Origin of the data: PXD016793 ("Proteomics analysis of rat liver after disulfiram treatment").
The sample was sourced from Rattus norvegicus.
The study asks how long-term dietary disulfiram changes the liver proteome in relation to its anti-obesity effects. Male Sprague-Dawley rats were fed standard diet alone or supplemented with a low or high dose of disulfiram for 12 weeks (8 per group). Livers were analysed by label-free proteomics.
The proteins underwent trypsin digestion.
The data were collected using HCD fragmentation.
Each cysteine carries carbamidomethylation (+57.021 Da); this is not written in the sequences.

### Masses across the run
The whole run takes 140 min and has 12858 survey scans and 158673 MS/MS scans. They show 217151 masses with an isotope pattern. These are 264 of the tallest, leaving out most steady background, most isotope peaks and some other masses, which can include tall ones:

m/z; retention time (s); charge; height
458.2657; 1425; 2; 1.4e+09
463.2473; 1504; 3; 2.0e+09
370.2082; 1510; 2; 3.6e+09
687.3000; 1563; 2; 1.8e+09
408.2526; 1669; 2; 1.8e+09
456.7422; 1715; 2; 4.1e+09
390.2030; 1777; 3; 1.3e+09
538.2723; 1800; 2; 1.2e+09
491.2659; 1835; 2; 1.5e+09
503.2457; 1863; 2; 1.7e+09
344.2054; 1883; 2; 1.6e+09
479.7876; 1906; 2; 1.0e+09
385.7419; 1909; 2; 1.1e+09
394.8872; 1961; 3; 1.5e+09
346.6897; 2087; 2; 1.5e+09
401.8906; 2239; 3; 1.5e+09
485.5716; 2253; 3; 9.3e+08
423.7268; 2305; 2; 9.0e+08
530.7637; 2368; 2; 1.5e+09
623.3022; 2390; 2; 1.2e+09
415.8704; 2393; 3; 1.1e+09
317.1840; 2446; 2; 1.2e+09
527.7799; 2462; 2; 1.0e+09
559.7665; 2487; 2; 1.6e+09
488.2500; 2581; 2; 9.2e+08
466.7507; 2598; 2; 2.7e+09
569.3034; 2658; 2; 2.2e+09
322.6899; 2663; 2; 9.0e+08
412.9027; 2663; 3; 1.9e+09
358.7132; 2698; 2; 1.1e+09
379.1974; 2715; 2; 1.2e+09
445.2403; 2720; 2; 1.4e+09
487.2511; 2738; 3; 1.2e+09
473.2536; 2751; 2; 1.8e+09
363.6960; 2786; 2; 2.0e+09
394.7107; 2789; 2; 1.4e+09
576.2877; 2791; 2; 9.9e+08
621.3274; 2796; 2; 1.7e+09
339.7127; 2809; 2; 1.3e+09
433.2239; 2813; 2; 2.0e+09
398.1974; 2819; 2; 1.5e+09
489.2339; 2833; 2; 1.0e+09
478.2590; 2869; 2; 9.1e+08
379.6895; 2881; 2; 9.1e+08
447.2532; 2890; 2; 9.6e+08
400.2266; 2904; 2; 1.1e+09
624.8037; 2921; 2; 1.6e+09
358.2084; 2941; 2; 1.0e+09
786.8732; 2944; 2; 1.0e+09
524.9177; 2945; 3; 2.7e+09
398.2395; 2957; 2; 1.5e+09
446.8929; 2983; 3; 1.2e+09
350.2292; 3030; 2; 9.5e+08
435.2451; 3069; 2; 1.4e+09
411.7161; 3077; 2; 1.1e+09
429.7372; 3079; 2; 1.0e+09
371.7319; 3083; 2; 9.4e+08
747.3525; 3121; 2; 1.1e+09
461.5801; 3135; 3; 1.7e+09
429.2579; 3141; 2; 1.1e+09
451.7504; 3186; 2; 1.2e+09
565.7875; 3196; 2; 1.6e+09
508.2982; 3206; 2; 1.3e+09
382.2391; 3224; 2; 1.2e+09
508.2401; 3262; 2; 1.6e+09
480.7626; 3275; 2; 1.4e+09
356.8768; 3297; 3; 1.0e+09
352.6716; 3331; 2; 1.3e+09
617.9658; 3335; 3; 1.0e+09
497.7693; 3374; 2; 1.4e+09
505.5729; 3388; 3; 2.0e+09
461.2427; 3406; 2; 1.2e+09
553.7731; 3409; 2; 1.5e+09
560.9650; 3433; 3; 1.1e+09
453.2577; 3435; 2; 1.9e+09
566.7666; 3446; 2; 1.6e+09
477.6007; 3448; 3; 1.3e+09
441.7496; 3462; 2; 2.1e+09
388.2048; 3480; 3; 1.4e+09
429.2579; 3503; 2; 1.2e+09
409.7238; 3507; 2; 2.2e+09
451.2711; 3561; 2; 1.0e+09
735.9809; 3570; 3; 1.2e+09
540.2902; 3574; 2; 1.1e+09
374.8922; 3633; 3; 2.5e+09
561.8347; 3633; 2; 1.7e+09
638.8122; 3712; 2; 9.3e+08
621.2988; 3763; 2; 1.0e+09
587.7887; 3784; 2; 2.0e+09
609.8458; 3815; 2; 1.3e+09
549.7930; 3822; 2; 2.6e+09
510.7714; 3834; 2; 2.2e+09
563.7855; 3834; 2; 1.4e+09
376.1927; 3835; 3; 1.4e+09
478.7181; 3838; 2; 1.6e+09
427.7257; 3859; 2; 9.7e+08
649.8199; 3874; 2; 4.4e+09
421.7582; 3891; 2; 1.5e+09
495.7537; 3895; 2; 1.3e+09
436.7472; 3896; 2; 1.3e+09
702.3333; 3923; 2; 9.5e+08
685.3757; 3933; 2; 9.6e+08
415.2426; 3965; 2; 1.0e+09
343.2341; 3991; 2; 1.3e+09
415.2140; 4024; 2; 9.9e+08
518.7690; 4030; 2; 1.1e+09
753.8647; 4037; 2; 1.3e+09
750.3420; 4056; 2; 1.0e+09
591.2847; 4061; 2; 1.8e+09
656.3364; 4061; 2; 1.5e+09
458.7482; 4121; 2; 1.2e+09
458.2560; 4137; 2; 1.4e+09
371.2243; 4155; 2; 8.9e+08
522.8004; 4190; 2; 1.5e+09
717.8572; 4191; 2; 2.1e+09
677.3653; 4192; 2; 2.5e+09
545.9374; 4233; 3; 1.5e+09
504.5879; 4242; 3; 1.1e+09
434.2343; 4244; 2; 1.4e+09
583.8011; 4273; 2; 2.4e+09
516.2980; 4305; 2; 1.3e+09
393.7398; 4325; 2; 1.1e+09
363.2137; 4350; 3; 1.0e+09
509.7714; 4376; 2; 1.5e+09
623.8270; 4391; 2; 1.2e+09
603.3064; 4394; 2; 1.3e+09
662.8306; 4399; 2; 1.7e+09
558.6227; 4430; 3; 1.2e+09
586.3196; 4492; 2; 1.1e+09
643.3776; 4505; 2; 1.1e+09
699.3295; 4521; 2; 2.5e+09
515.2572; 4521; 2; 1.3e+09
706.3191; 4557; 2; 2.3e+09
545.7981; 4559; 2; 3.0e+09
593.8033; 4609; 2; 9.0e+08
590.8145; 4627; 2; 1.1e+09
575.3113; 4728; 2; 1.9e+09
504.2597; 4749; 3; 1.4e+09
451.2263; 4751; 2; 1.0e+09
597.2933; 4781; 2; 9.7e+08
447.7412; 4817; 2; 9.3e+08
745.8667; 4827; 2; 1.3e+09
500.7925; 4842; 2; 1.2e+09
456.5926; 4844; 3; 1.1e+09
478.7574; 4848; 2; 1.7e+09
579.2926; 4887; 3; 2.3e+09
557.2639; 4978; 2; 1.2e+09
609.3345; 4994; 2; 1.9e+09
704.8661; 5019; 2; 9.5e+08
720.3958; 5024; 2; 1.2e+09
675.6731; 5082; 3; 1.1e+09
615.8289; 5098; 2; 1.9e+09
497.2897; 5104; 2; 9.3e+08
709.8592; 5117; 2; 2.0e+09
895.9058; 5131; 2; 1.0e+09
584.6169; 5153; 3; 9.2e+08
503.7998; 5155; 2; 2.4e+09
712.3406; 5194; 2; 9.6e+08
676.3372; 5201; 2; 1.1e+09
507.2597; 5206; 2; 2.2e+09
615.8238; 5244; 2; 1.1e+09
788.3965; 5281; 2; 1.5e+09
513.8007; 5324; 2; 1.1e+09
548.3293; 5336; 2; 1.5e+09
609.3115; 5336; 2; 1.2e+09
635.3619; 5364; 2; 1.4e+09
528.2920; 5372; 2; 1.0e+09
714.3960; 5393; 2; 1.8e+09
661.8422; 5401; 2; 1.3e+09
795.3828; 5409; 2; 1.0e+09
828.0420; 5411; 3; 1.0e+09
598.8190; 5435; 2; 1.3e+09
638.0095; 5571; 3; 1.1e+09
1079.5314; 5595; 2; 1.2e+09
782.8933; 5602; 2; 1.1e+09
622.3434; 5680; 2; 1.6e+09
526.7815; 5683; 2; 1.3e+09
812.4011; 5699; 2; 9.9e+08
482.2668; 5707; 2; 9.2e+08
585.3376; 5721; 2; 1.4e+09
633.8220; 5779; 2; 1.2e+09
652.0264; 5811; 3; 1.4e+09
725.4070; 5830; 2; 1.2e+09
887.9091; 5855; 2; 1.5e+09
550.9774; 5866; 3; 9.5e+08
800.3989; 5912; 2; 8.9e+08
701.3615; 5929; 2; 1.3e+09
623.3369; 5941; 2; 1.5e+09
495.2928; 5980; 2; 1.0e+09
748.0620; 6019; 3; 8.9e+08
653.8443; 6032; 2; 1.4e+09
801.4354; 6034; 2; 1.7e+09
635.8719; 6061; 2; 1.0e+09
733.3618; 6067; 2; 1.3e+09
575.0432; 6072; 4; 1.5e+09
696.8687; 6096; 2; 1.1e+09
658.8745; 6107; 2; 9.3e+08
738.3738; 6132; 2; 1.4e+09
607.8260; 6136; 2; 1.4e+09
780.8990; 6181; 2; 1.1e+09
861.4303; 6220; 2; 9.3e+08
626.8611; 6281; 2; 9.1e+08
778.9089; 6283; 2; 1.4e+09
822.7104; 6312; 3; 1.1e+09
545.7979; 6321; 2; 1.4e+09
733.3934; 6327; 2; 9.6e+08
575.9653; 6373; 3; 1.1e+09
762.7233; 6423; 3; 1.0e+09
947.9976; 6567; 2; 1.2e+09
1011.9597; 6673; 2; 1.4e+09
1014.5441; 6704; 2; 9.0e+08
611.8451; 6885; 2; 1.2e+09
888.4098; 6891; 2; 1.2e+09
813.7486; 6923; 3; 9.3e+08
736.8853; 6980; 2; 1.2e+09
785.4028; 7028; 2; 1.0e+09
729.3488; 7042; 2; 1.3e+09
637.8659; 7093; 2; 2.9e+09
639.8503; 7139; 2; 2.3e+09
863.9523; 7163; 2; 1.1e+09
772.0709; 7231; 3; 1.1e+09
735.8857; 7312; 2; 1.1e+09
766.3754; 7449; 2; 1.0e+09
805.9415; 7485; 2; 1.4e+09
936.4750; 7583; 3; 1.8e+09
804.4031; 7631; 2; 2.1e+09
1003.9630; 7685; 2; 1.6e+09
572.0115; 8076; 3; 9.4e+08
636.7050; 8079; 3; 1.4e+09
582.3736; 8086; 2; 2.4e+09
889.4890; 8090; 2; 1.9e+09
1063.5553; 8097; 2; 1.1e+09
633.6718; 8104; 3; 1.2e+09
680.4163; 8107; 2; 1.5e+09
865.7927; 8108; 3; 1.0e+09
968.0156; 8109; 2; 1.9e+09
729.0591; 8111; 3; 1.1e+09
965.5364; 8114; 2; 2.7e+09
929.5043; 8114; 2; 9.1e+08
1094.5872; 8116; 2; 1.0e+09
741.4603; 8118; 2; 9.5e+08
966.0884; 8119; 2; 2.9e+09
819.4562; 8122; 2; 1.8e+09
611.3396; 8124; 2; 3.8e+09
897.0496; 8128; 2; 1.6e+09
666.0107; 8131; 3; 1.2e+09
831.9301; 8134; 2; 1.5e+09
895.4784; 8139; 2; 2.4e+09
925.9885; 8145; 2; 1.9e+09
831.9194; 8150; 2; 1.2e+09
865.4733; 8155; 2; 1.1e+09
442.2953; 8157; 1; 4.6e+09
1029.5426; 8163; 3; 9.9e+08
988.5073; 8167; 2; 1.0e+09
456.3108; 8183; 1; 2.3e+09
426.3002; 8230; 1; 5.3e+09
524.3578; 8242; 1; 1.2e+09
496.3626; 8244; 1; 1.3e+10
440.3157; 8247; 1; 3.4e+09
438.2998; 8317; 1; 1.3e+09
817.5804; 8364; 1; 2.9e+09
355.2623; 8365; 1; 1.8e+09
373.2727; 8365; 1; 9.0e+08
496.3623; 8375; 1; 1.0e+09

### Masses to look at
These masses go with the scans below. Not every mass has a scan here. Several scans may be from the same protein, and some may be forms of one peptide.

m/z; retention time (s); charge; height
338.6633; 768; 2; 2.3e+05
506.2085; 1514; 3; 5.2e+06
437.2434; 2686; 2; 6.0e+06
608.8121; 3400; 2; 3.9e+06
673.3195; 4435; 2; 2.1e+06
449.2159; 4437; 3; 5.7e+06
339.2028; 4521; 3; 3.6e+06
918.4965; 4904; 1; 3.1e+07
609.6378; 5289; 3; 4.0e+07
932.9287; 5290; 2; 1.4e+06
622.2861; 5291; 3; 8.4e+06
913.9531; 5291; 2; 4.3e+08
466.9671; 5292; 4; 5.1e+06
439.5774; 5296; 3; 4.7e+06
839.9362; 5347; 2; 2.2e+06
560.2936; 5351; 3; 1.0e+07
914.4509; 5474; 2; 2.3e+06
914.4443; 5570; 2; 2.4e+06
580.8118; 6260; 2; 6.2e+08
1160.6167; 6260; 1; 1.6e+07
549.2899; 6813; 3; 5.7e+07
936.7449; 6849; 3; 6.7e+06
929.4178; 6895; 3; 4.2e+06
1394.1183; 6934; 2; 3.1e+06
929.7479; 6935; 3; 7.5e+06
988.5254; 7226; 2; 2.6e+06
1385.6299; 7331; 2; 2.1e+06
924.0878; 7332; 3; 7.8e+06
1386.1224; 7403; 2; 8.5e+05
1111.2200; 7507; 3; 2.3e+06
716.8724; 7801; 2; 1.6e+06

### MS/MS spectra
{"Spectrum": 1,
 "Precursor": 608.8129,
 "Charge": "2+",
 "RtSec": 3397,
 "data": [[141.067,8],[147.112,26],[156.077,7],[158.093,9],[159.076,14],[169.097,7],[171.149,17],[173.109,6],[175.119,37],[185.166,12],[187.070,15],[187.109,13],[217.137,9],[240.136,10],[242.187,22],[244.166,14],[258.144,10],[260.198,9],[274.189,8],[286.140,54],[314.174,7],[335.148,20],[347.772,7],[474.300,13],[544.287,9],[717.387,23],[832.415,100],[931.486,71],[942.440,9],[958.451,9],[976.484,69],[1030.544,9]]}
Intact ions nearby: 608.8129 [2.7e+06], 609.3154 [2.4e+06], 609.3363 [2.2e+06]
Ion assignments: 158.093 is y1-NH3 | 159.076 is a2 | 175.119 is y1 | 187.070 is b2 | 258.144 is a3 | 274.189 is y2 | 286.140 is b3 | 474.300 is y4 | 717.387 is y6 | 832.415 is y7 | 931.486 is y8 | 1030.544 is y9
Leading candidate: ADVVDNETVVR (prob. 99%)
Source protein: Epithelial splicing regulatory protein 2 (Esrp2, B2RYJ8)

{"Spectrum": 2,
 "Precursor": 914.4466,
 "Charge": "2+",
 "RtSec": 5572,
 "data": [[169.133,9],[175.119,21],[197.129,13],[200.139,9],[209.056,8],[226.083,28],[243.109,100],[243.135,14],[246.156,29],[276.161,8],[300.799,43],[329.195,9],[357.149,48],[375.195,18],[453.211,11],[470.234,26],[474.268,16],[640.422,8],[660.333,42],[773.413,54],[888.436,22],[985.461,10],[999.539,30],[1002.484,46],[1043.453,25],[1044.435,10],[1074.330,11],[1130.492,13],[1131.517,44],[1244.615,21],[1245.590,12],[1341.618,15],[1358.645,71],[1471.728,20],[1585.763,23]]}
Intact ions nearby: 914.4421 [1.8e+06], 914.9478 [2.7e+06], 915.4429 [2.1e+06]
Ion assignments: 175.119 is y1 | 226.083 is b2-NH3 | 243.109 is b2 | 243.135 is internal-LE | 246.156 is y2 | 357.149 is b3 | 375.195 is y3 | 453.211 is b4-NH3 | 470.234 is b4 | 474.268 is y4 | 660.333 is y6 | 773.413 is y7 | 888.436 is y8 | 985.461 is y9-NH3 | 1002.484 is y9 | 1131.517 is y10 | 1244.615 is y11 | 1341.618 is y12-NH3 | 1358.645 is y12 | 1471.728 is y13 | 1585.763 is y14
Leading candidate: NQNINLENN(+0.98)LGEVEAR (prob. 98%)
Source protein: Keratin, type I cytoskeletal 18 (Krt18, Q5BJY9) (or a close relative)

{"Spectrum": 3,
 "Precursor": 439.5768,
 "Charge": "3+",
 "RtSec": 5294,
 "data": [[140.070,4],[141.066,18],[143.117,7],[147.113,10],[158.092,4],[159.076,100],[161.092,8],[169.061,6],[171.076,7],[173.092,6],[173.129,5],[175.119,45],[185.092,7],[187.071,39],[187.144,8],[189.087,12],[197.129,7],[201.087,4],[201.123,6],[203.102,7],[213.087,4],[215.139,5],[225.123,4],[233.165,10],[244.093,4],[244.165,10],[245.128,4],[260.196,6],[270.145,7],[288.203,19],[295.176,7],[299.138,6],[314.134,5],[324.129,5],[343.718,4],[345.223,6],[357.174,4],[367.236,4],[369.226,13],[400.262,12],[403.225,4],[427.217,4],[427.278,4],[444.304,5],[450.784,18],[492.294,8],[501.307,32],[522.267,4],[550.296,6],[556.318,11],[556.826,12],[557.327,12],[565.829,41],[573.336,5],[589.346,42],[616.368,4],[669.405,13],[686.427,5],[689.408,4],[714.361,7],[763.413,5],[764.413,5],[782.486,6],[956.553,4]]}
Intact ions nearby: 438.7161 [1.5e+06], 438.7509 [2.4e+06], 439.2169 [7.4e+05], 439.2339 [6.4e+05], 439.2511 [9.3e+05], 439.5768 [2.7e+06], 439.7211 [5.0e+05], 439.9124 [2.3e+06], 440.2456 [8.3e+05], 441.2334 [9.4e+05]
Ion assignments: 158.092 is y1-NH3 | 159.076 is a2 | 169.061 is b2-H2O | 173.092 is internal-AE-CO | 175.119 is y1 | 185.092 is internal-TT-H2O | 187.071 is b2 | 187.144 is internal-TL-CO | 197.129 is internal-TL-H2O | 201.087 is internal-AE | 203.102 is internal-TT | 215.139 is internal-TL | 343.718 is y5++ | 400.262 is y6++ | 427.278 is y3-NH3 | 444.304 is y3 | 450.784 is y7++ | 501.307 is y8++ | 556.318 is y4-NH3 | 556.826 is y9-H2O++ | 557.327 is y9-H2O++ M+1 | 565.829 is y9++ | 669.405 is y5-NH3 | 686.427 is y5 | 782.486 is y6-NH3
Leading candidate: DAETTLLELRR (prob. 99%)
Source protein: Keratin, type I cytoskeletal 18 (Krt18, Q5BJY9) (or a close relative)

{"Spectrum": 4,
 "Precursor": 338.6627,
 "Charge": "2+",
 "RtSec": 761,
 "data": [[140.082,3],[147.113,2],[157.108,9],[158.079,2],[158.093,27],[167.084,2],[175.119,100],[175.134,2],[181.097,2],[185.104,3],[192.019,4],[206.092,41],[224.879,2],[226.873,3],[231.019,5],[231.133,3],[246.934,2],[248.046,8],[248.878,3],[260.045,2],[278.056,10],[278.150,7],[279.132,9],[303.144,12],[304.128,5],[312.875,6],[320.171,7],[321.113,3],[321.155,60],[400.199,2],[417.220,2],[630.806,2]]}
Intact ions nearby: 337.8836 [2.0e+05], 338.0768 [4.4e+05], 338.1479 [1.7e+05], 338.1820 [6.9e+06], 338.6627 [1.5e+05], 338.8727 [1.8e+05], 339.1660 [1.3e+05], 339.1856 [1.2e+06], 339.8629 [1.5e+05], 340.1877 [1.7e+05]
Ion assignments: none
Leading candidate: not identified

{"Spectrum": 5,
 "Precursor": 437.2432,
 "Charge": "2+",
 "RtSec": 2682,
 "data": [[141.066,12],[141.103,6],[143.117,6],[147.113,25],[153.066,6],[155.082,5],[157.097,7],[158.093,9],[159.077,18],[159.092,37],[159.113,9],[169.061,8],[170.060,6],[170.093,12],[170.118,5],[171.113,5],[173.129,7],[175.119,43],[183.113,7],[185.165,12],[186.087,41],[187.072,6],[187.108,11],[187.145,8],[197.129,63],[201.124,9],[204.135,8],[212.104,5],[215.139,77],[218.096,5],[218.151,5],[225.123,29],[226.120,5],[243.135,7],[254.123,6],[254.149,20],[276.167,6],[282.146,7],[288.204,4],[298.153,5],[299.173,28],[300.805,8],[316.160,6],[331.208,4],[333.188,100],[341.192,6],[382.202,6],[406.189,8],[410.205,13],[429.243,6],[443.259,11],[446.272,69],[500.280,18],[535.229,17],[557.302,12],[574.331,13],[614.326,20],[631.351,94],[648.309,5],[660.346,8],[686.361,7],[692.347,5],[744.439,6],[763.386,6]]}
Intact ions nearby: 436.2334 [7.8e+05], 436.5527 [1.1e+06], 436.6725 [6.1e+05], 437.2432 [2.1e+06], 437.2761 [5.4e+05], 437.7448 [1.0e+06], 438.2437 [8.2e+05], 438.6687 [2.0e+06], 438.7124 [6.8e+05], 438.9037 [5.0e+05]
Ion assignments: 141.066 is internal-GT-H2O | 143.117 is internal-LG-CO | 158.093 is y1-NH3 | 159.077 is internal-GT | 171.113 is internal-LG | 175.119 is y1 | 186.087 is internal-GQ | 215.139 is a2 | 225.123 is b2-H2O | 243.135 is b2 | 276.167 is y2 | 282.146 is b3-H2O | 299.173 is internal-LGQ | 316.160 is y3-NH3 | 333.188 is y3 | 410.205 is b4-H2O | 429.243 is y4-NH3 | 446.272 is y4 | 557.302 is y5-NH3 | 574.331 is y5 | 614.326 is y6-NH3 | 631.351 is y6 | 744.439 is y7
Leading candidate: ELGQIGTR (prob. 99%)
Source protein: Lipid droplet-regulating VLDL assembly factor AUP1 (Aup1, A1L134)

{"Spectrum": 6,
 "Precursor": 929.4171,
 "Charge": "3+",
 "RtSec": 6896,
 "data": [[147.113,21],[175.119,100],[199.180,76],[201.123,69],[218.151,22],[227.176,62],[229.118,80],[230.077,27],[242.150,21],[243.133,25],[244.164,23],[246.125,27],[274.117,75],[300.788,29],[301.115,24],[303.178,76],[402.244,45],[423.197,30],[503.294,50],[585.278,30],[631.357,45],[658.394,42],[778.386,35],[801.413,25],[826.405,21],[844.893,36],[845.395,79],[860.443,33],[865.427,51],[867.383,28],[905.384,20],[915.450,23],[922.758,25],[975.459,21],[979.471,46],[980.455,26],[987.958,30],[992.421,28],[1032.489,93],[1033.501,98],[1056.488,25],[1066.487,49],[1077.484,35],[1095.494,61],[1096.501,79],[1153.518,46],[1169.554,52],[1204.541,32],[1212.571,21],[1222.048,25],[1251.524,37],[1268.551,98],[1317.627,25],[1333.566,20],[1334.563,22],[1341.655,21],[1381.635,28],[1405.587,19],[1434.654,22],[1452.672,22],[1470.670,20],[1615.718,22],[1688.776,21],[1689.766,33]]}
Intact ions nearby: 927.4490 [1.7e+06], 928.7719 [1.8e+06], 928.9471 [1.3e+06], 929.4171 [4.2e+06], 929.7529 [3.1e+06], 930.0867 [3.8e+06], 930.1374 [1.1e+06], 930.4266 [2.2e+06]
Ion assignments: 175.119 is y1 | 199.180 is a2 | 227.176 is b2 | 301.115 is internal-NDA | 303.178 is y2 | 402.244 is y3 | 503.294 is y4 | 631.357 is y5 | 778.386 is y6 | 865.427 is y7 | 905.384 is b8 | 979.471 is y8 | 992.421 is b9 | 1066.487 is y9 | 1153.518 is y10 | 1251.524 is y11-NH3 | 1268.551 is y11 | 1334.563 is b12 | 1381.635 is y12 | 1405.587 is b13 | 1434.654 is y13-H2O | 1452.672 is y13 | 1615.718 is b15-H2O
Leading candidate: LLEDGDDFSLNDALDSSNSM(+15.99)QTVQR (prob. 99%)
Source protein: Keratin, type I cytoskeletal 18 (Krt18, Q5BJY9) (or a close relative)

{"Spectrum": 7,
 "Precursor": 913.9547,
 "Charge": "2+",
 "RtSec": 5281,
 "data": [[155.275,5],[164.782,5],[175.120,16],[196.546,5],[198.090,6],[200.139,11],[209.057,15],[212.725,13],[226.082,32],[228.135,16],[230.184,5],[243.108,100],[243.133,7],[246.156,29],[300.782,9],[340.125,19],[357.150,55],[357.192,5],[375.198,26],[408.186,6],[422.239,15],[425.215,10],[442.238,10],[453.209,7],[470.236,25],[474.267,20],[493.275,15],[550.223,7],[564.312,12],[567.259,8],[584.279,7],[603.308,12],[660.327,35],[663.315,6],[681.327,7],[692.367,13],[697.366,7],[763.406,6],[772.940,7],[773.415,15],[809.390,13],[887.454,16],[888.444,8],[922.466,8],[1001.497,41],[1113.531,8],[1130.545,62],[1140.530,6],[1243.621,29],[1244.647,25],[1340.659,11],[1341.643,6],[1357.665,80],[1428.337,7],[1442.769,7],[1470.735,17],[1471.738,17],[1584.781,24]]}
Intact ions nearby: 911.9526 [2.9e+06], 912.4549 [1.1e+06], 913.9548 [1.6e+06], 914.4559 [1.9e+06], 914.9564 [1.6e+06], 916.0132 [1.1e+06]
Relative to scan 2, this peptide measures about 0.98 Da lighter. The peaks in common include that scan's b3, b4, y1, y2, y3, y4, y6 and y7. Moved by the same mass: that scan's y8 to 887.454, y9 to 1001.497, y10 to 1130.545, y11 to 1243.621, y12 to 1357.665.
Ion assignments: 175.120 is y1 | 200.139 is internal-NI-CO | 226.082 is b2-NH3 | 228.135 is internal-NI | 243.108 is b2 | 243.133 is internal-LE | 246.156 is y2 | 340.125 is b3-NH3 | 357.150 is b3 | 357.192 is y3-H2O | 375.198 is y3 | 442.238 is a4 | 453.209 is b4-NH3 | 470.236 is b4 | 474.267 is y4 | 567.259 is b5-NH3 | 584.279 is b5 | 603.308 is y5 | 660.327 is y6 | 697.366 is b6 | 773.415 is y7 | 809.390 is b7-NH3 | 887.454 is y8 | 1001.497 is y9 | 1113.531 is y10-NH3 | 1130.545 is y10 | 1243.621 is y11 | 1340.659 is y12-NH3 | 1357.665 is y12 | 1470.735 is y13 | 1471.738 is y13 M+1 | 1584.781 is y14
Leading candidate: NQNINLENNLGEVEAR (prob. 99%)
Source protein: Keratin, type I cytoskeletal 18 (Krt18, Q5BJY9) (or a close relative)

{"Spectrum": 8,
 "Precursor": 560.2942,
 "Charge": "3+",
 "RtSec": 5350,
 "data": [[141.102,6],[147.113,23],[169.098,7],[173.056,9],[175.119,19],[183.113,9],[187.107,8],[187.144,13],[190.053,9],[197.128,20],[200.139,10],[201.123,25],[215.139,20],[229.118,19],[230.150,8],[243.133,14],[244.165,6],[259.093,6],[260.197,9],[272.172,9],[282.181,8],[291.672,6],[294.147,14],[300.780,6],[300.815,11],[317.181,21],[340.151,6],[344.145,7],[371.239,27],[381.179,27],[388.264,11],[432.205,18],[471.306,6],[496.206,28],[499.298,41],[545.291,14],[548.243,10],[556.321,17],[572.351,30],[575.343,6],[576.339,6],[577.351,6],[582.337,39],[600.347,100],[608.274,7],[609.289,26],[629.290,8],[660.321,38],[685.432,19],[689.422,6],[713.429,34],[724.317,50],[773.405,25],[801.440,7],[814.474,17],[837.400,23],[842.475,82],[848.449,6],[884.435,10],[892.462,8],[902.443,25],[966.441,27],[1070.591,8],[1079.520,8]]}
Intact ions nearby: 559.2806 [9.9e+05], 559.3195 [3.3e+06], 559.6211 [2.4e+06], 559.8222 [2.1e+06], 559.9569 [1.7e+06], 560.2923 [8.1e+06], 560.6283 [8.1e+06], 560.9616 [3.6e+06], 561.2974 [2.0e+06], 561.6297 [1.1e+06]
Ion assignments: 147.113 is y1 | 187.144 is internal-TL-CO | 197.128 is internal-TL-H2O | 201.123 is internal-ID-CO | 215.139 is internal-TL | 229.118 is internal-ID | 230.150 is y2-CH4SO | 243.133 is internal-LE | 291.672 is b5-H2O++ | 294.147 is y2 | 317.181 is y3-CH4SO | 344.145 is internal-DLD | 371.239 is b3 | 381.179 is y3 | 432.205 is y4-CH4SO | 471.306 is a4 | 496.206 is y4 | 499.298 is b4 | 545.291 is y5-CH4SO | 572.351 is a5 | 582.337 is b5-H2O | 600.347 is b5 | 609.289 is y5 | 660.321 is y6-CH4SO | 685.432 is a6 | 713.429 is b6 | 724.317 is y6 | 773.405 is y7-CH4SO | 814.474 is a7 | 837.400 is y7 | 842.475 is b7 | 902.443 is y8-CH4SO | 966.441 is y8 | 1070.591 is b9 | 1079.520 is y9
Leading candidate: RTLQTLEIDLDSM(+15.99)K (prob. 99%)
Source protein: Keratin, type I cytoskeletal 18 (Krt18, Q5BJY9) (or a close relative)

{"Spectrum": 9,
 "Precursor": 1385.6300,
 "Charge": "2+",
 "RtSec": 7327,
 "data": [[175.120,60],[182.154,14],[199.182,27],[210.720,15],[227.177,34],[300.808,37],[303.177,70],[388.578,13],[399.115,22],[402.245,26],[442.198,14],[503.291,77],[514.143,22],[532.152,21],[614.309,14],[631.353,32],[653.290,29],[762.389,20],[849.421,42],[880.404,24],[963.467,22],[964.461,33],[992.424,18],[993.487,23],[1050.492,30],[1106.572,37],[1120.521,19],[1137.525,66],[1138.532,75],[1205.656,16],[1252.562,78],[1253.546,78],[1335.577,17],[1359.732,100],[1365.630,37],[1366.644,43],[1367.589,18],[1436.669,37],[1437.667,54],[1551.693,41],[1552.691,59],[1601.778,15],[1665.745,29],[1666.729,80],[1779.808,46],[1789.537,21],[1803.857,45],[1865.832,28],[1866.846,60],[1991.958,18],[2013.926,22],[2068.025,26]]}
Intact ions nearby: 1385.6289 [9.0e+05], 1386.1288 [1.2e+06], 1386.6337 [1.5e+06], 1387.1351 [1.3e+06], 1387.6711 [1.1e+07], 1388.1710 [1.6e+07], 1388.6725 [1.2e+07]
Compared with scan 6, this peptide measures about 15.98 Da lighter. Recurring here: that scan's b2, b9, y1, y2, y3, y4 and y5. Shifted by that mass: that scan's y6 to 762.389, y8 to 963.467, y9 to 1050.492, y10 to 1137.525, y11 to 1252.562.
Ion assignments: 175.120 is y1 | 199.182 is a2 | 227.177 is b2 | 303.177 is y2 | 402.245 is y3 | 503.291 is y4 | 631.353 is y5 | 762.389 is y6 | 849.421 is y7 | 963.467 is y8 | 992.424 is b9 | 1050.492 is y9 | 1120.521 is y10-NH3 | 1137.525 is y10 | 1138.532 is y10 M+1 | 1252.562 is y11 | 1365.630 is y12 | 1366.644 is y12 M+1 | 1436.669 is y13 | 1437.667 is y13 M+1 | 1551.693 is y14 | 1552.691 is y14 M+1 | 1665.745 is y15 | 1865.832 is y17 | 1866.846 is y17 M+1
Leading candidate: LLEDGDDFSLNDALDSSNSMQTVQR (prob. 99%)
Source protein: Keratin, type I cytoskeletal 18 (Krt18, Q5BJY9) (or a close relative)

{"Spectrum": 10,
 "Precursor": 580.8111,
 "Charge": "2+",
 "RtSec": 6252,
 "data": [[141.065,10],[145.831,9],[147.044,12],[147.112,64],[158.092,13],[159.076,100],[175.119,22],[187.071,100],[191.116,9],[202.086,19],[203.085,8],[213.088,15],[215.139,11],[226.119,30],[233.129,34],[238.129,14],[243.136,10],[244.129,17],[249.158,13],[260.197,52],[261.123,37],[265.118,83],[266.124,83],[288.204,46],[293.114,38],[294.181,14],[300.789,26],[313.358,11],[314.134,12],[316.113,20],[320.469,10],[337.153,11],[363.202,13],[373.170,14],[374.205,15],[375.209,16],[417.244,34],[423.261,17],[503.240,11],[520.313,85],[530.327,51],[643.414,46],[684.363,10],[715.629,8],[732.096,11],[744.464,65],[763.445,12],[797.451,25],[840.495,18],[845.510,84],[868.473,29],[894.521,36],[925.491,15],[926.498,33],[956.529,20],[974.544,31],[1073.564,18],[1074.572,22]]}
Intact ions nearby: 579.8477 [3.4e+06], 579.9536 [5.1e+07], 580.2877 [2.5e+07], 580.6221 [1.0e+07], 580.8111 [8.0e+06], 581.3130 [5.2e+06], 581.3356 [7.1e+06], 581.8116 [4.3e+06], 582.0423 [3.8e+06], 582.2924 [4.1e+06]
Compared with scan 3, this peptide measures about 156.10 Da lighter. Recurring here: scan 3's b2 and y1. Shifted by that mass, divided by the ion's charge: that scan's y3 to 288.204 (y2 here), y5 to 530.327 (y4 here), y8++ to 423.261 (y7++ here).
Ion assignments: 158.092 is y1-NH3 | 159.076 is a2 | 175.119 is y1 | 187.071 is b2 | 288.204 is y2 | 316.113 is b3 | 417.244 is y3 | 423.261 is y7++ | 530.327 is y4 | 643.414 is y5 | 744.464 is y6 | 845.510 is y7 | 956.529 is y8-H2O | 974.544 is y8
Leading candidate: DAETTLLELR (prob. 99%)
Source protein: Keratin, type I cytoskeletal 18 (Krt18, Q5BJY9) (or a close relative)

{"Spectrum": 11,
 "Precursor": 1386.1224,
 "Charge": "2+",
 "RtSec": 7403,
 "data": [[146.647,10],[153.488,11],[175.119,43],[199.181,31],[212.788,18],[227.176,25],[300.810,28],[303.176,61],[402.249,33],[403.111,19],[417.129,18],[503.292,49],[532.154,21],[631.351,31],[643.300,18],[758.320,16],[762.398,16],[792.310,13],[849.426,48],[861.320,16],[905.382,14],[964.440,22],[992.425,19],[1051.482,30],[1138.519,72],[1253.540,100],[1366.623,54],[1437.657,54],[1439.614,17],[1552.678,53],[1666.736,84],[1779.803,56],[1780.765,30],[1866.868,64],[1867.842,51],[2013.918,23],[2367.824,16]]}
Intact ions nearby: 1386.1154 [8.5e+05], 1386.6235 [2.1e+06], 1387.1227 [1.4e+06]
Relative to scan 9, this peptide measures about 0.98 Da heavier. Recurring here: that scan's b9, y1, y2, y3, y4, y5, y6 and y7. Moved by the same mass: that scan's y8 to 964.440, y9 to 1051.482, y10 to 1138.519, y11 to 1253.540, y12 to 1366.623.
Ion assignments: 175.119 is y1 | 199.181 is a2 | 227.176 is b2 | 303.176 is y2 | 402.249 is y3 | 403.111 is internal-DGDD | 417.129 is internal-EDGD | 503.292 is y4 | 631.351 is y5 | 643.300 is b6 | 758.320 is b7 | 762.398 is y6 | 849.426 is y7 | 905.382 is b8 | 964.440 is y8 | 992.425 is b9 | 1051.482 is y9 | 1138.519 is y10 | 1253.540 is y11 | 1366.623 is y12 | 1437.657 is y13 | 1552.678 is y14 | 1666.736 is y15 | 1779.803 is y16 | 1866.868 is y17 | 2013.918 is y18
Leading candidate: LLEDGDDFSLNDALDSSN(+0.98)SMQTVQR (prob. 99%)
Source protein: Keratin, type I cytoskeletal 18 (Krt18, Q5BJY9) (or a close relative)

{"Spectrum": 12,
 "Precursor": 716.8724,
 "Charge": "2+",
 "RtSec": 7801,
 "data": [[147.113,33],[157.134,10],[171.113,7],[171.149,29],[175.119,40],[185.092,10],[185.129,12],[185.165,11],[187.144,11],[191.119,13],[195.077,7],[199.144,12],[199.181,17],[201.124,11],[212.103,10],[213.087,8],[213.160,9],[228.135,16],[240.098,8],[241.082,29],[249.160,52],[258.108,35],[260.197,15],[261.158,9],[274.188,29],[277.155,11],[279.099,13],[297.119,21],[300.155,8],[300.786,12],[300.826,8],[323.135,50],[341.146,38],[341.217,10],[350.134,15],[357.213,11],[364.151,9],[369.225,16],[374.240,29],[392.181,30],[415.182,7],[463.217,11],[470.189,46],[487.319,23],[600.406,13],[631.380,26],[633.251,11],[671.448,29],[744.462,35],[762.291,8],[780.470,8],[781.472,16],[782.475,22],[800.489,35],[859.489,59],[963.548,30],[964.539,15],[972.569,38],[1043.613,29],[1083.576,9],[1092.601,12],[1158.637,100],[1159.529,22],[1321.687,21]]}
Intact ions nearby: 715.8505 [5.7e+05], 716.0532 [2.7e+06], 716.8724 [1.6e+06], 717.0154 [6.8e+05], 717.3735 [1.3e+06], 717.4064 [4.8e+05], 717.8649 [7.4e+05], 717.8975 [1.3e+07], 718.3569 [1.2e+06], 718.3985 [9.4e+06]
Ion assignments: 147.113 is y1 | 185.092 is a2 | 195.077 is b2-H2O | 213.087 is b2 | 260.197 is y2 | 323.135 is b3-H2O | 341.146 is b3 | 341.217 is internal-LLN | 357.213 is y3-NH3 | 364.151 is internal-YEA | 374.240 is y3 | 470.189 is b4 | 487.319 is y4 | 600.406 is y5 | 633.251 is b5 | 671.448 is y6 | 762.291 is b6 | 782.475 is y7-H2O | 800.489 is y7 | 963.548 is y8 | 1092.601 is y9 | 1321.687 is y11
Leading candidate: (-17.03)-QTQEYEALLNIK (prob. 99%)
Source protein: Keratin, type I cytoskeletal 18 (Krt18, Q5BJY9) (or a close relative)

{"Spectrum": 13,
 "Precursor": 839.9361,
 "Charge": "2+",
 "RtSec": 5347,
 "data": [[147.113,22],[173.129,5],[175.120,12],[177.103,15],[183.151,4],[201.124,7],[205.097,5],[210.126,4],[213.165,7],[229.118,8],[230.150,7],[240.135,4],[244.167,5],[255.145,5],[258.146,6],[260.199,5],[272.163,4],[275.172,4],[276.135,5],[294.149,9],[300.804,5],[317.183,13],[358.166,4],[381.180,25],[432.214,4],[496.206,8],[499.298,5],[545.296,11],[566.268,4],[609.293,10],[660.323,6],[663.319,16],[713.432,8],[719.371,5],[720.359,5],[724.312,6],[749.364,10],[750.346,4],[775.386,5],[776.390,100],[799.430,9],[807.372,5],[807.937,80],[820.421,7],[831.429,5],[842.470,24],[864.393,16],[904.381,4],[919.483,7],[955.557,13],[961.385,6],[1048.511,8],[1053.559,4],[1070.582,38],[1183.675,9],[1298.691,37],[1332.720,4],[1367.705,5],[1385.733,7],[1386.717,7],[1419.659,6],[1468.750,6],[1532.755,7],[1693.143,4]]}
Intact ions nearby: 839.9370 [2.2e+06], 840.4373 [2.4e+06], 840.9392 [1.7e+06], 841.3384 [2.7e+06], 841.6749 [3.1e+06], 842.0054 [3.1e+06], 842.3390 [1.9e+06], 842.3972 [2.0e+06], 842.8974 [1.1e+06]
Same neutral mass as scan 8, at another charge and at about the same time. Shared peaks include that scan's b7, b9, y1, y2, y3, y4, y5 and y6.
Ion assignments: 147.113 is y1 | 230.150 is y2-CH4SO | 294.149 is y2 | 317.183 is y3-CH4SO | 381.180 is y3 | 496.206 is y4 | 499.298 is b4 | 545.296 is y5-CH4SO | 609.293 is y5 | 660.323 is y6-CH4SO | 713.432 is b6 | 724.312 is y6 | 807.937 is precursor-CH4SO++ | 831.429 is precursor-NH3++ | 842.470 is b7 | 955.557 is b8 | 1053.559 is b9-NH3 | 1070.582 is b9 | 1183.675 is b10 | 1298.691 is b11 | 1367.705 is b12-H2O | 1385.733 is b12 | 1532.755 is b13
Leading candidate: RTLQTLEIDLDSM(+15.99)K (prob. 99%)
Source protein: Keratin, type I cytoskeletal 18 (Krt18, Q5BJY9) (or a close relative)

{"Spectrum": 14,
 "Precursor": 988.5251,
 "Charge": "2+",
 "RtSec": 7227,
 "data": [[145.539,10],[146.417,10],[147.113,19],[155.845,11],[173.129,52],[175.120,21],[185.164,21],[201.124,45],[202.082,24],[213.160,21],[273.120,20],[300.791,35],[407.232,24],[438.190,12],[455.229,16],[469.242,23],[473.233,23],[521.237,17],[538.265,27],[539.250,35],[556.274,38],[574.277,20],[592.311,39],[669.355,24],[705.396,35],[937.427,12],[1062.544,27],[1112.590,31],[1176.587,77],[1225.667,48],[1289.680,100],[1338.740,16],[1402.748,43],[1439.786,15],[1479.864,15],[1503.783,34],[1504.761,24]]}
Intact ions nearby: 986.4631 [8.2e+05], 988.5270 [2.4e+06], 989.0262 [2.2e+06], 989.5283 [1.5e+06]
Ion assignments: 147.113 is y1 | 173.129 is a2 | 185.164 is internal-VL-CO | 201.124 is b2 | 202.082 is internal-SN | 213.160 is internal-VL | 273.120 is internal-SNA | 407.232 is y3 | 455.229 is b5-H2O | 473.233 is b5 | 556.274 is b6-H2O | 574.277 is b6 | 592.311 is y5 | 669.355 is b7-H2O | 705.396 is y6 | 1062.544 is y9 | 1112.590 is y10-CH4SO | 1176.587 is y10 | 1225.667 is y11-CH4SO | 1289.680 is y11 | 1402.748 is y12 | 1503.783 is y13
Leading candidate: SLSNATIINEEVLNAM(+15.99)LK (prob. 99%)
Source protein: Signal recognition particle subunit SRP54 (Srp54, Q6AYB5)

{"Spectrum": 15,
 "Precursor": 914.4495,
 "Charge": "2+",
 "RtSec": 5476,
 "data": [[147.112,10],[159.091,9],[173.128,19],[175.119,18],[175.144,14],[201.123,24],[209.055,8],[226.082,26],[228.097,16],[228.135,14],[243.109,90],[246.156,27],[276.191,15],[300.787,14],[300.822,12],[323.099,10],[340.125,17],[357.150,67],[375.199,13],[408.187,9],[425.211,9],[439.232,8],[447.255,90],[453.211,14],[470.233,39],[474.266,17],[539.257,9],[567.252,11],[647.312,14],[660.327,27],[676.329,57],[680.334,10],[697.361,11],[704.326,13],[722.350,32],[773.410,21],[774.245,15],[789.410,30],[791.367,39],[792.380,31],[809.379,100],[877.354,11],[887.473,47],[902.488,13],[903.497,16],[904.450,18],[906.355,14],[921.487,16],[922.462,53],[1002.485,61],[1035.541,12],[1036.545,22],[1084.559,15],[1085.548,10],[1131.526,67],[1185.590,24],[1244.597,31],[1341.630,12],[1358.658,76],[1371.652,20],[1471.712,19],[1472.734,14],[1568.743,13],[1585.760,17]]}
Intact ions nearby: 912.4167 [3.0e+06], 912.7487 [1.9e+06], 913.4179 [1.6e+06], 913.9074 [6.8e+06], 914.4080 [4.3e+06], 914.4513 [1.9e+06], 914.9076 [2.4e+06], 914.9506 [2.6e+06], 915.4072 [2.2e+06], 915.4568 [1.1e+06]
Same precursor as scan 2, but 2 min earlier. Recurring here: that scan's y6, y7, y9, y10, y11, y12, y13 and y14.
Ion assignments: 175.119 is y1 | 226.082 is b2-NH3 | 228.135 is internal-NI | 243.109 is b2 | 246.156 is y2 | 340.125 is b3-NH3 | 357.150 is b3 | 375.199 is y3 | 453.211 is b4-NH3 | 470.233 is b4 | 474.266 is y4 | 567.252 is b5-NH3 | 660.327 is y6 | 680.334 is b6-NH3 | 697.361 is b6 | 773.410 is y7 | 809.379 is b7-NH3 | 1002.485 is y9 | 1131.526 is y10 | 1244.597 is y11 | 1341.630 is y12-NH3 | 1358.658 is y12 | 1471.712 is y13 | 1568.743 is y14-NH3 | 1585.760 is y14
Leading candidate: NQNINLENN(+0.98)LGEVEAR (prob. 75%); else NQNINLEN(+0.98)NLGEVEAR (prob. 25%)
The site of the modification is ambiguous.
Source protein: Keratin, type I cytoskeletal 18 (Krt18, Q5BJY9) (or a close relative)

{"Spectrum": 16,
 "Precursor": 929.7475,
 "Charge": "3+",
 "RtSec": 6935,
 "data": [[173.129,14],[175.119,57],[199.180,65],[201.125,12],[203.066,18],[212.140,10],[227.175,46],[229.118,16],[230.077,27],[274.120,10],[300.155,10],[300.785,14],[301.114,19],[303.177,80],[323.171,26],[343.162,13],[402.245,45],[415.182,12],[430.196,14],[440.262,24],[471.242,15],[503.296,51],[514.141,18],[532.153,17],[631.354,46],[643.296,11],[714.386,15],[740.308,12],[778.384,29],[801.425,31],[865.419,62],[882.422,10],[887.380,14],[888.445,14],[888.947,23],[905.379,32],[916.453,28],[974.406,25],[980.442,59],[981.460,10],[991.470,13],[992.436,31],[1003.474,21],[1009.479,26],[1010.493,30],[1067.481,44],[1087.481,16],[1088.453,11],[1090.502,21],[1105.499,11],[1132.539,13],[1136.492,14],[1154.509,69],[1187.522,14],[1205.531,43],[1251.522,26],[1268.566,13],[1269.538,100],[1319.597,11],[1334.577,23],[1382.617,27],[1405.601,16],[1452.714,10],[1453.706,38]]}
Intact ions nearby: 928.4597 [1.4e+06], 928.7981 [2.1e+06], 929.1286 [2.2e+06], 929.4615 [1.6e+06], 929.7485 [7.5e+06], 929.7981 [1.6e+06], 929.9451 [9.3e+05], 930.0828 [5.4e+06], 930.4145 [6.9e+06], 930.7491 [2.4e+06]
Compared with scan 6, the neutral mass is about 0.99 Da heavier. The peaks in common include scan 6's b13, y1, y2, y3, y4, y5, y6 and y7. Moved by the same mass: that scan's y8 to 980.442, y9 to 1067.481, y10 to 1154.509, y11 to 1269.538, y12 to 1382.617.
Ion assignments: 173.129 is internal-SL-CO | 175.119 is y1 | 199.180 is a2 | 201.125 is internal-SL | 203.066 is internal-DS | 227.175 is b2 | 229.118 is internal-LD | 230.077 is internal-ND | 300.155 is internal-DAL | 301.114 is internal-NDA | 303.177 is y2 | 343.162 is internal-LND | 402.245 is y3 | 415.182 is internal-LEDG | 430.196 is internal-SLND | 471.242 is b4 | 503.296 is y4 | 631.354 is y5 | 643.296 is b6 | 714.386 is y6-CH4SO | 740.308 is b7-H2O | 778.384 is y6 | 801.425 is y7-CH4SO | 865.419 is y7 | 887.380 is b8-H2O | 905.379 is b8 | 916.453 is y8-CH4SO | 974.406 is b9-H2O | 980.442 is y8 | 992.436 is b9 | 1003.474 is y9-CH4SO | 1067.481 is y9 | 1087.481 is b10-H2O | 1105.499 is b10 | 1136.492 is y10-H2O | 1154.509 is y10 | 1205.531 is y11-CH4SO | 1251.522 is y11-H2O | 1269.538 is y11 | 1334.577 is b12 | 1382.617 is y12 | 1405.601 is b13
Leading candidate: LLEDGDDFSLNDALDSSN(+0.98)SM(+15.99)QTVQR (prob. 99%)
Source protein: Keratin, type I cytoskeletal 18 (Krt18, Q5BJY9) (or a close relative)

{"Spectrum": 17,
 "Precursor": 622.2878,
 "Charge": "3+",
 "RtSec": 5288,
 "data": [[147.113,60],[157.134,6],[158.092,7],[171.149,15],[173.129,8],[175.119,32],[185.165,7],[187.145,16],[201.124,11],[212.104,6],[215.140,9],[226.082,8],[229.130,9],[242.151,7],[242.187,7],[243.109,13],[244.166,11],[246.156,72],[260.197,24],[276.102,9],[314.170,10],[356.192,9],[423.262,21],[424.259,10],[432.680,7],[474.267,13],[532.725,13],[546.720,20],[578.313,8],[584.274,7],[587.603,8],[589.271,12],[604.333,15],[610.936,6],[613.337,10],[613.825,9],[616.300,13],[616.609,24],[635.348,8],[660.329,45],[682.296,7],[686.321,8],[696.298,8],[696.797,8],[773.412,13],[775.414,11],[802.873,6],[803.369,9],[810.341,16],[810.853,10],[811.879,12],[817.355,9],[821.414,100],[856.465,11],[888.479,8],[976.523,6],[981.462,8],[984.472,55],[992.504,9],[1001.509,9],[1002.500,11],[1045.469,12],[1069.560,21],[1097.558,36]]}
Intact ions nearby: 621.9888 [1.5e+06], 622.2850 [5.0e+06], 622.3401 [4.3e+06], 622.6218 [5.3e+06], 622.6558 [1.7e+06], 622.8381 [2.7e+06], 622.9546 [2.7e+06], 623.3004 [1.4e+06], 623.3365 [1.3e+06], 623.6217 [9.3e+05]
Relative to scan 7, this peptide measures about 37.95 Da heavier. Shared peaks include that scan's b2, b5, y1, y2, y4, y6, y7 and y9.
Ion assignments: 158.092 is y1-NH3 | 175.119 is y1 | 226.082 is b2-NH3 | 229.130 is y2-NH3 | 243.109 is b2 | 246.156 is y2 | 356.192 is internal-QNI | 474.267 is y4 | 584.274 is b5 | 616.609 is precursor-NH3+++ | 660.329 is y6 | 773.412 is y7 | 802.873 is y14-H2O++ | 803.369 is y14-NH3++ | 811.879 is y14++ | 984.472 is y9-NH3 | 1001.509 is y9
Leading candidate: NQNINLENNLGEVEAR, carrying a calcium ion in place of two protons (+37.947 Da) at an undetermined site (prob. 90%)
Source protein: Keratin, type I cytoskeletal 18 (Krt18, Q5BJY9) (or a close relative)

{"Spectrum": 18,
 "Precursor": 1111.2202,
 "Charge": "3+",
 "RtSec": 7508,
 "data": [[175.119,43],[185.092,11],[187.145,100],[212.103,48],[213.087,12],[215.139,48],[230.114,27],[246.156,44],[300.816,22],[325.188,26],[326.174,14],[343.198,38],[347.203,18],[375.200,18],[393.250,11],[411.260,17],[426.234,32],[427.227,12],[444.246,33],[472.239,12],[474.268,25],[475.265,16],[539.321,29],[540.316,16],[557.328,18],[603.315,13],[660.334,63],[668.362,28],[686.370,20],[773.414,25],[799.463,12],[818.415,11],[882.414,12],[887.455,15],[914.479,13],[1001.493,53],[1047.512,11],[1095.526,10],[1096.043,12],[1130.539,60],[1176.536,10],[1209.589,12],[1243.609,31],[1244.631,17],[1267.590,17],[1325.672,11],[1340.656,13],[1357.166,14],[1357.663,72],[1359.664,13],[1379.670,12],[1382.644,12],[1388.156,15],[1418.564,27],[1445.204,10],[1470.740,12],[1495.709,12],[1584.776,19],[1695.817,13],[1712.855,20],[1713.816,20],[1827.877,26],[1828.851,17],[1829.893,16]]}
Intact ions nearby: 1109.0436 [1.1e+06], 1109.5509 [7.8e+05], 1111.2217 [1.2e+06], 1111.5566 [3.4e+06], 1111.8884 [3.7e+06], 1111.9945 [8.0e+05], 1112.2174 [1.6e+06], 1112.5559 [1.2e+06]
Compared with scan 2, this peptide measures about 1503.76 Da heavier. The peaks in common include scan 2's y1, y2, y3, y4, y6 and y7.
Ion assignments: 175.119 is y1 | 187.145 is a2 | 212.103 is internal-QT-H2O | 215.139 is b2 | 230.114 is internal-QT | 246.156 is y2 | 325.188 is b3-H2O | 326.174 is b3-NH3 | 343.198 is b3 | 375.200 is y3 | 426.234 is b4-H2O | 444.246 is b4 | 472.239 is internal-QTLE | 474.268 is y4 | 539.321 is b5-H2O | 557.328 is b5 | 603.315 is y5 | 660.334 is y6 | 668.362 is b6-H2O | 686.370 is b6 | 773.414 is y7 | 799.463 is b7 | 887.455 is y8 | 914.479 is b8 | 1001.493 is y9 | 1095.526 is y19++ | 1130.539 is y10 | 1209.589 is y21++ | 1243.609 is y11 | 1340.656 is y12-NH3 | 1357.663 is y12 | 1388.156 is y24++ | 1470.740 is y13 | 1584.776 is y14 | 1695.817 is y15-NH3 | 1712.855 is y15 | 1827.877 is y16
Leading candidate: TLQTLEIDLDSM(+15.99)KN(+0.98)QNINLENNLGEVEAR (prob. 75%); else TLQTLEIDLDSM(+15.99)KNQ(+0.98)NINLENNLGEVEAR (prob. 10%); else TLQTLEIDLDSM(+15.99)KNQN(+0.98)INLENNLGEVEAR (prob. 10%)
The site of the modification is ambiguous.
Source protein: Keratin, type I cytoskeletal 18 (Krt18, Q5BJY9) (or a close relative)

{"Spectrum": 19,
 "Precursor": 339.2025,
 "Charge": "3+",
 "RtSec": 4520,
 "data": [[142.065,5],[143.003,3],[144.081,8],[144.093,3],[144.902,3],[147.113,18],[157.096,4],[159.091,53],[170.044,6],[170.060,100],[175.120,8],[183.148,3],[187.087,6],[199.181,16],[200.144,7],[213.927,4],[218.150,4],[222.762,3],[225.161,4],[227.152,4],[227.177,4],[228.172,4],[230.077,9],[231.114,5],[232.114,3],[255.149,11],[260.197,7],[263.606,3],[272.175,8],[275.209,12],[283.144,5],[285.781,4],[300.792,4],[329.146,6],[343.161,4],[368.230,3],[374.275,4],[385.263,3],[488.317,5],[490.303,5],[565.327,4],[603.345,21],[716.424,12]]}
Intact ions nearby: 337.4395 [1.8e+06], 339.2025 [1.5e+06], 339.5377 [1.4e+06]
Ion assignments: 147.113 is y1 | 159.091 is imm(W) | 272.175 is a2 | 275.209 is y2 | 329.146 is internal-DNV | 343.161 is internal-LDN | 374.275 is y3 | 385.263 is a3 | 488.317 is y4 | 603.345 is y5 | 716.424 is y6
Leading candidate: WLLDNVKK (prob. 99%)
Source protein: Glycerol kinase (Gk, Q63060)

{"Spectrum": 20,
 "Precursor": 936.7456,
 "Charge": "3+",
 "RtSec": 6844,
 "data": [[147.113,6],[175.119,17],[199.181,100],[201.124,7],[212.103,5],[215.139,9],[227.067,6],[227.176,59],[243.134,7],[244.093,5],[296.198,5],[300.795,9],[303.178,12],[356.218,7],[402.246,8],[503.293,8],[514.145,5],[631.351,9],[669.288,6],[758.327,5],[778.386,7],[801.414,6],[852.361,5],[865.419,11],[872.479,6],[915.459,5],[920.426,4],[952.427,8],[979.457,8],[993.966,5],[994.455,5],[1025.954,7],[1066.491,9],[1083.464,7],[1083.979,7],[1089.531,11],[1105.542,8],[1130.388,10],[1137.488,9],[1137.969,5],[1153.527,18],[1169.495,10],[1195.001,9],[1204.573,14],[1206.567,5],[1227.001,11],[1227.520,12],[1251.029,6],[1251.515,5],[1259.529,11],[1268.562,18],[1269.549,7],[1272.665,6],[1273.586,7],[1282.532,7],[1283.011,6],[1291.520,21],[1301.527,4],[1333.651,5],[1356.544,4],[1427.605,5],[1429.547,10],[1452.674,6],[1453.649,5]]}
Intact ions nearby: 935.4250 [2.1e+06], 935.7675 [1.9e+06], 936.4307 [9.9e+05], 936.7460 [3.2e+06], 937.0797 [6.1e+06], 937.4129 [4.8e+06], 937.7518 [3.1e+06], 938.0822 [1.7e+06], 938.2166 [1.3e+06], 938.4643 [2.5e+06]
Against scan 6, this peptide measures about 21.99 Da heavier. The peaks in common include scan 6's y5, y6, y7, y8, y9, y10, y11 and y13. Moved by the same mass: that scan's b12 to 1356.544.
Ion assignments: 175.119 is y1 | 199.181 is a2 | 201.124 is internal-SL | 215.139 is internal-LE-CO | 227.176 is b2 | 243.134 is internal-LE | 303.178 is y2 | 356.218 is b3 | 402.246 is y3 | 503.293 is y4 | 631.351 is y5 | 758.327 is b7 | 778.386 is y6 | 852.361 is y15++ | 865.419 is y7 | 915.459 is y8-CH4SO | 920.426 is y17-CH4SO++ | 952.427 is y17++ | 979.457 is y8 | 1025.954 is y18++ | 1066.491 is y9 | 1083.464 is y19++ | 1089.531 is y10-CH4SO | 1153.527 is y10 | 1169.495 is y21++ | 1227.001 is y22++ | 1251.515 is y11-NH3 | 1259.529 is y23-CH4SO++ | 1268.562 is y11 | 1282.532 is y23-H2O++ | 1283.011 is y23-NH3++ | 1291.520 is y23++ | 1356.544 is b12 | 1427.605 is b13 | 1452.674 is y13
Leading candidate: LLEDGDDFSLNDALDSSNSM(+15.99)QTVQR, carrying a sodium ion in place of a proton (+21.982 Da) at an undetermined site (prob. 90%)
Source protein: Keratin, type I cytoskeletal 18 (Krt18, Q5BJY9) (or a close relative)

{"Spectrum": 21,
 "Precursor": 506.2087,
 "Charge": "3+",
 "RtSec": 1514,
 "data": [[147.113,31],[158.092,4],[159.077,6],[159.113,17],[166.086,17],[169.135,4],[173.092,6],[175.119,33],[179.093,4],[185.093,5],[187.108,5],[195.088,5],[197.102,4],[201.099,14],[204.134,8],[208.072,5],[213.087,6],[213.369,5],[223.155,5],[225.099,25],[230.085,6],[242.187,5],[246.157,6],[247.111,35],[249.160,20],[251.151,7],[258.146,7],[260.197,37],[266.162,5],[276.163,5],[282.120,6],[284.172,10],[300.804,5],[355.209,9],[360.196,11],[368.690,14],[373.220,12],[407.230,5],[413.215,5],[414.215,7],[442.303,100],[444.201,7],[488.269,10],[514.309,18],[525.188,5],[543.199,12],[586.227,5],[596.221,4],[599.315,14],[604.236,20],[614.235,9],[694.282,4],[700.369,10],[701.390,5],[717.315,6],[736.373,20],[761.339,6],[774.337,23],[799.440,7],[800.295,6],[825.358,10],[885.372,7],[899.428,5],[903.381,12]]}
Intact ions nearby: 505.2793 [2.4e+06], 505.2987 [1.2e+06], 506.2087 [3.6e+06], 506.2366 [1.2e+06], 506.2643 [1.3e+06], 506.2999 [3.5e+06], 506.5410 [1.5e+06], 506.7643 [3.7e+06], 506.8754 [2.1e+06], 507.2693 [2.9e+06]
Ion assignments: 147.113 is y1 | 197.102 is a2 | 225.099 is b2 | 266.162 is y2-H2O | 282.120 is b3 | 284.172 is y2 | 444.201 is y3 | 525.188 is b5-H2O | 543.199 is b5 | 586.227 is y4-H2O | 596.221 is b6-H2O | 604.236 is y4 | 614.235 is b6 | 717.315 is y5 | 774.337 is y6 | 800.295 is b8 | 885.372 is y7-H2O | 903.381 is y7
Leading candidate: SHGCTAEGLCCHK (prob. 99%)
Source protein: Insulin receptor (Insr, P15127)

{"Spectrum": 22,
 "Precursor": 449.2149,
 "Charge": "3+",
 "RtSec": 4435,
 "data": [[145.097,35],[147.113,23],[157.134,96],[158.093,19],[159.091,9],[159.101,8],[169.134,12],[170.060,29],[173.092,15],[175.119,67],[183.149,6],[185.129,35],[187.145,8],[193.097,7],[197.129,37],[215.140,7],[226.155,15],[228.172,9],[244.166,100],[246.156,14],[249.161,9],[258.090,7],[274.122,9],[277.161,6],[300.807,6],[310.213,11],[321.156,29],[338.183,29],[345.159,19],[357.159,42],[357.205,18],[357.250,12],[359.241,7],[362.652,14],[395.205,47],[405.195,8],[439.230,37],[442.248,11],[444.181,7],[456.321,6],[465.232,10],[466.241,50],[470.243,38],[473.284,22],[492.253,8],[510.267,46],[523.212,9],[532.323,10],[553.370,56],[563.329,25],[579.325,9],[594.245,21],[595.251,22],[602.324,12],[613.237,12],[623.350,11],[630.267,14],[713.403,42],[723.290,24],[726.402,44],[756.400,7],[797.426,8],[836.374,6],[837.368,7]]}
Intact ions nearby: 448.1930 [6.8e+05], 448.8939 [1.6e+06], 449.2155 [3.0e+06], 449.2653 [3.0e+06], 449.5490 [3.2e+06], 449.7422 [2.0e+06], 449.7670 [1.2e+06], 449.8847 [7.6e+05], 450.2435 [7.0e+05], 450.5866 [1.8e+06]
Ion assignments: 158.093 is y1-NH3 | 175.119 is y1 | 228.172 is b2 | 321.156 is y2-NH3 | 338.183 is y2 | 439.230 is y3 | 492.253 is y4-H2O | 510.267 is y4 | 523.212 is b4 | 594.245 is b5 | 623.350 is y5 | 723.290 is b6 | 836.374 is b7
Leading candidate: VKLEAEIATYR with an iron(III) ion in place of three protons (+52.911 Da) (unlocalised) (prob. 90%)
Source protein: Keratin, type I cytoskeletal 18 (Krt18, Q5BJY9) (or a close relative)

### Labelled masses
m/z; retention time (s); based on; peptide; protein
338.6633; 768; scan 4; unknown; -
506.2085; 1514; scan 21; SHGCTAEGLCCHK; Insr
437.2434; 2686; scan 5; ELGQIGTR; Aup1
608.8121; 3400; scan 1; ADVVDNETVVR; Esrp2
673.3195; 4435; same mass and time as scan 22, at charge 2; VKLEAEIATYR and an iron(III) ion in place of three protons (+52.911 Da), position not fixed by the fragments; Krt18 (or a close relative)
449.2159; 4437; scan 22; VKLEAEIATYR with an iron(III) ion in place of three protons (+52.911 Da); the site is not settled; Krt18 (or a close relative)
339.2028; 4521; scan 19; WLLDNVKK; Gk
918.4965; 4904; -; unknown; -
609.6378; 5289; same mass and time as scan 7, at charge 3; NQNINLENNLGEVEAR; Krt18 (or a close relative)
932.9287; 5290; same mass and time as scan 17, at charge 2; NQNINLENNLGEVEAR, carrying a calcium ion in place of two protons (+37.947 Da) at an undetermined site; Krt18 (or a close relative)
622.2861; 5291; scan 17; NQNINLENNLGEVEAR + a calcium ion in place of two protons (+37.947 Da) (site open); Krt18 (or a close relative)
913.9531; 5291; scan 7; NQNINLENNLGEVEAR; Krt18 (or a close relative)
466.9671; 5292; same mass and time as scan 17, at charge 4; NQNINLENNLGEVEAR + a calcium ion in place of two protons (+37.947 Da) (site open); Krt18 (or a close relative)
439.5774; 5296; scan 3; DAETTLLELRR; Krt18 (or a close relative)
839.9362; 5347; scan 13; RTLQTLEIDLDSM(+15.99)K; Krt18 (or a close relative)
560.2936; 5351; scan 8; RTLQTLEIDLDSM(+15.99)K; Krt18 (or a close relative)
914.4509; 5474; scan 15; NQNINLENN(+0.98)LGEVEAR (site uncertain); Krt18 (or a close relative)
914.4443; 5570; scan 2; NQNINLENN(+0.98)LGEVEAR; Krt18 (or a close relative)
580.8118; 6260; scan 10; DAETTLLELR; Krt18 (or a close relative)
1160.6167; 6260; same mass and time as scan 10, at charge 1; DAETTLLELR; Krt18 (or a close relative)
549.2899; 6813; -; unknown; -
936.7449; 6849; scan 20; LLEDGDDFSLNDALDSSNSM(+15.99)QTVQR, carrying a sodium ion in place of a proton (+21.982 Da) at an undetermined site; Krt18 (or a close relative)
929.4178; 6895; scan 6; LLEDGDDFSLNDALDSSNSM(+15.99)QTVQR; Krt18 (or a close relative)
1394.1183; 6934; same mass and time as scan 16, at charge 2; LLEDGDDFSLNDALDSSN(+0.98)SM(+15.99)QTVQR; Krt18 (or a close relative)
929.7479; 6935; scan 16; LLEDGDDFSLNDALDSSN(+0.98)SM(+15.99)QTVQR; Krt18 (or a close relative)
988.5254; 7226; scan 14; SLSNATIINEEVLNAM(+15.99)LK; Srp54
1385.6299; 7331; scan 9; LLEDGDDFSLNDALDSSNSMQTVQR; Krt18 (or a close relative)
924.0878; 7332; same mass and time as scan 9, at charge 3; LLEDGDDFSLNDALDSSNSMQTVQR; Krt18 (or a close relative)
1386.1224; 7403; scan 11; LLEDGDDFSLNDALDSSN(+0.98)SMQTVQR; Krt18 (or a close relative)
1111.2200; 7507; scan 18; TLQTLEIDLDSM(+15.99)KN(+0.98)QNINLENNLGEVEAR (site uncertain); Krt18 (or a close relative)
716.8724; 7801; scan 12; (-17.03)-QTQEYEALLNIK; Krt18 (or a close relative)

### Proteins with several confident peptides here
- Scans 2, 3, 6, 7, 8, 9, 10, 11, 12, 13, 15, 16, 17, 18, 20 and 22: 8 peptides of Keratin, type I cytoskeletal 18 (Krt18, Q5BJY9). These scans cover residues 284-323, 352-374 and 376-400 of its 423 residues.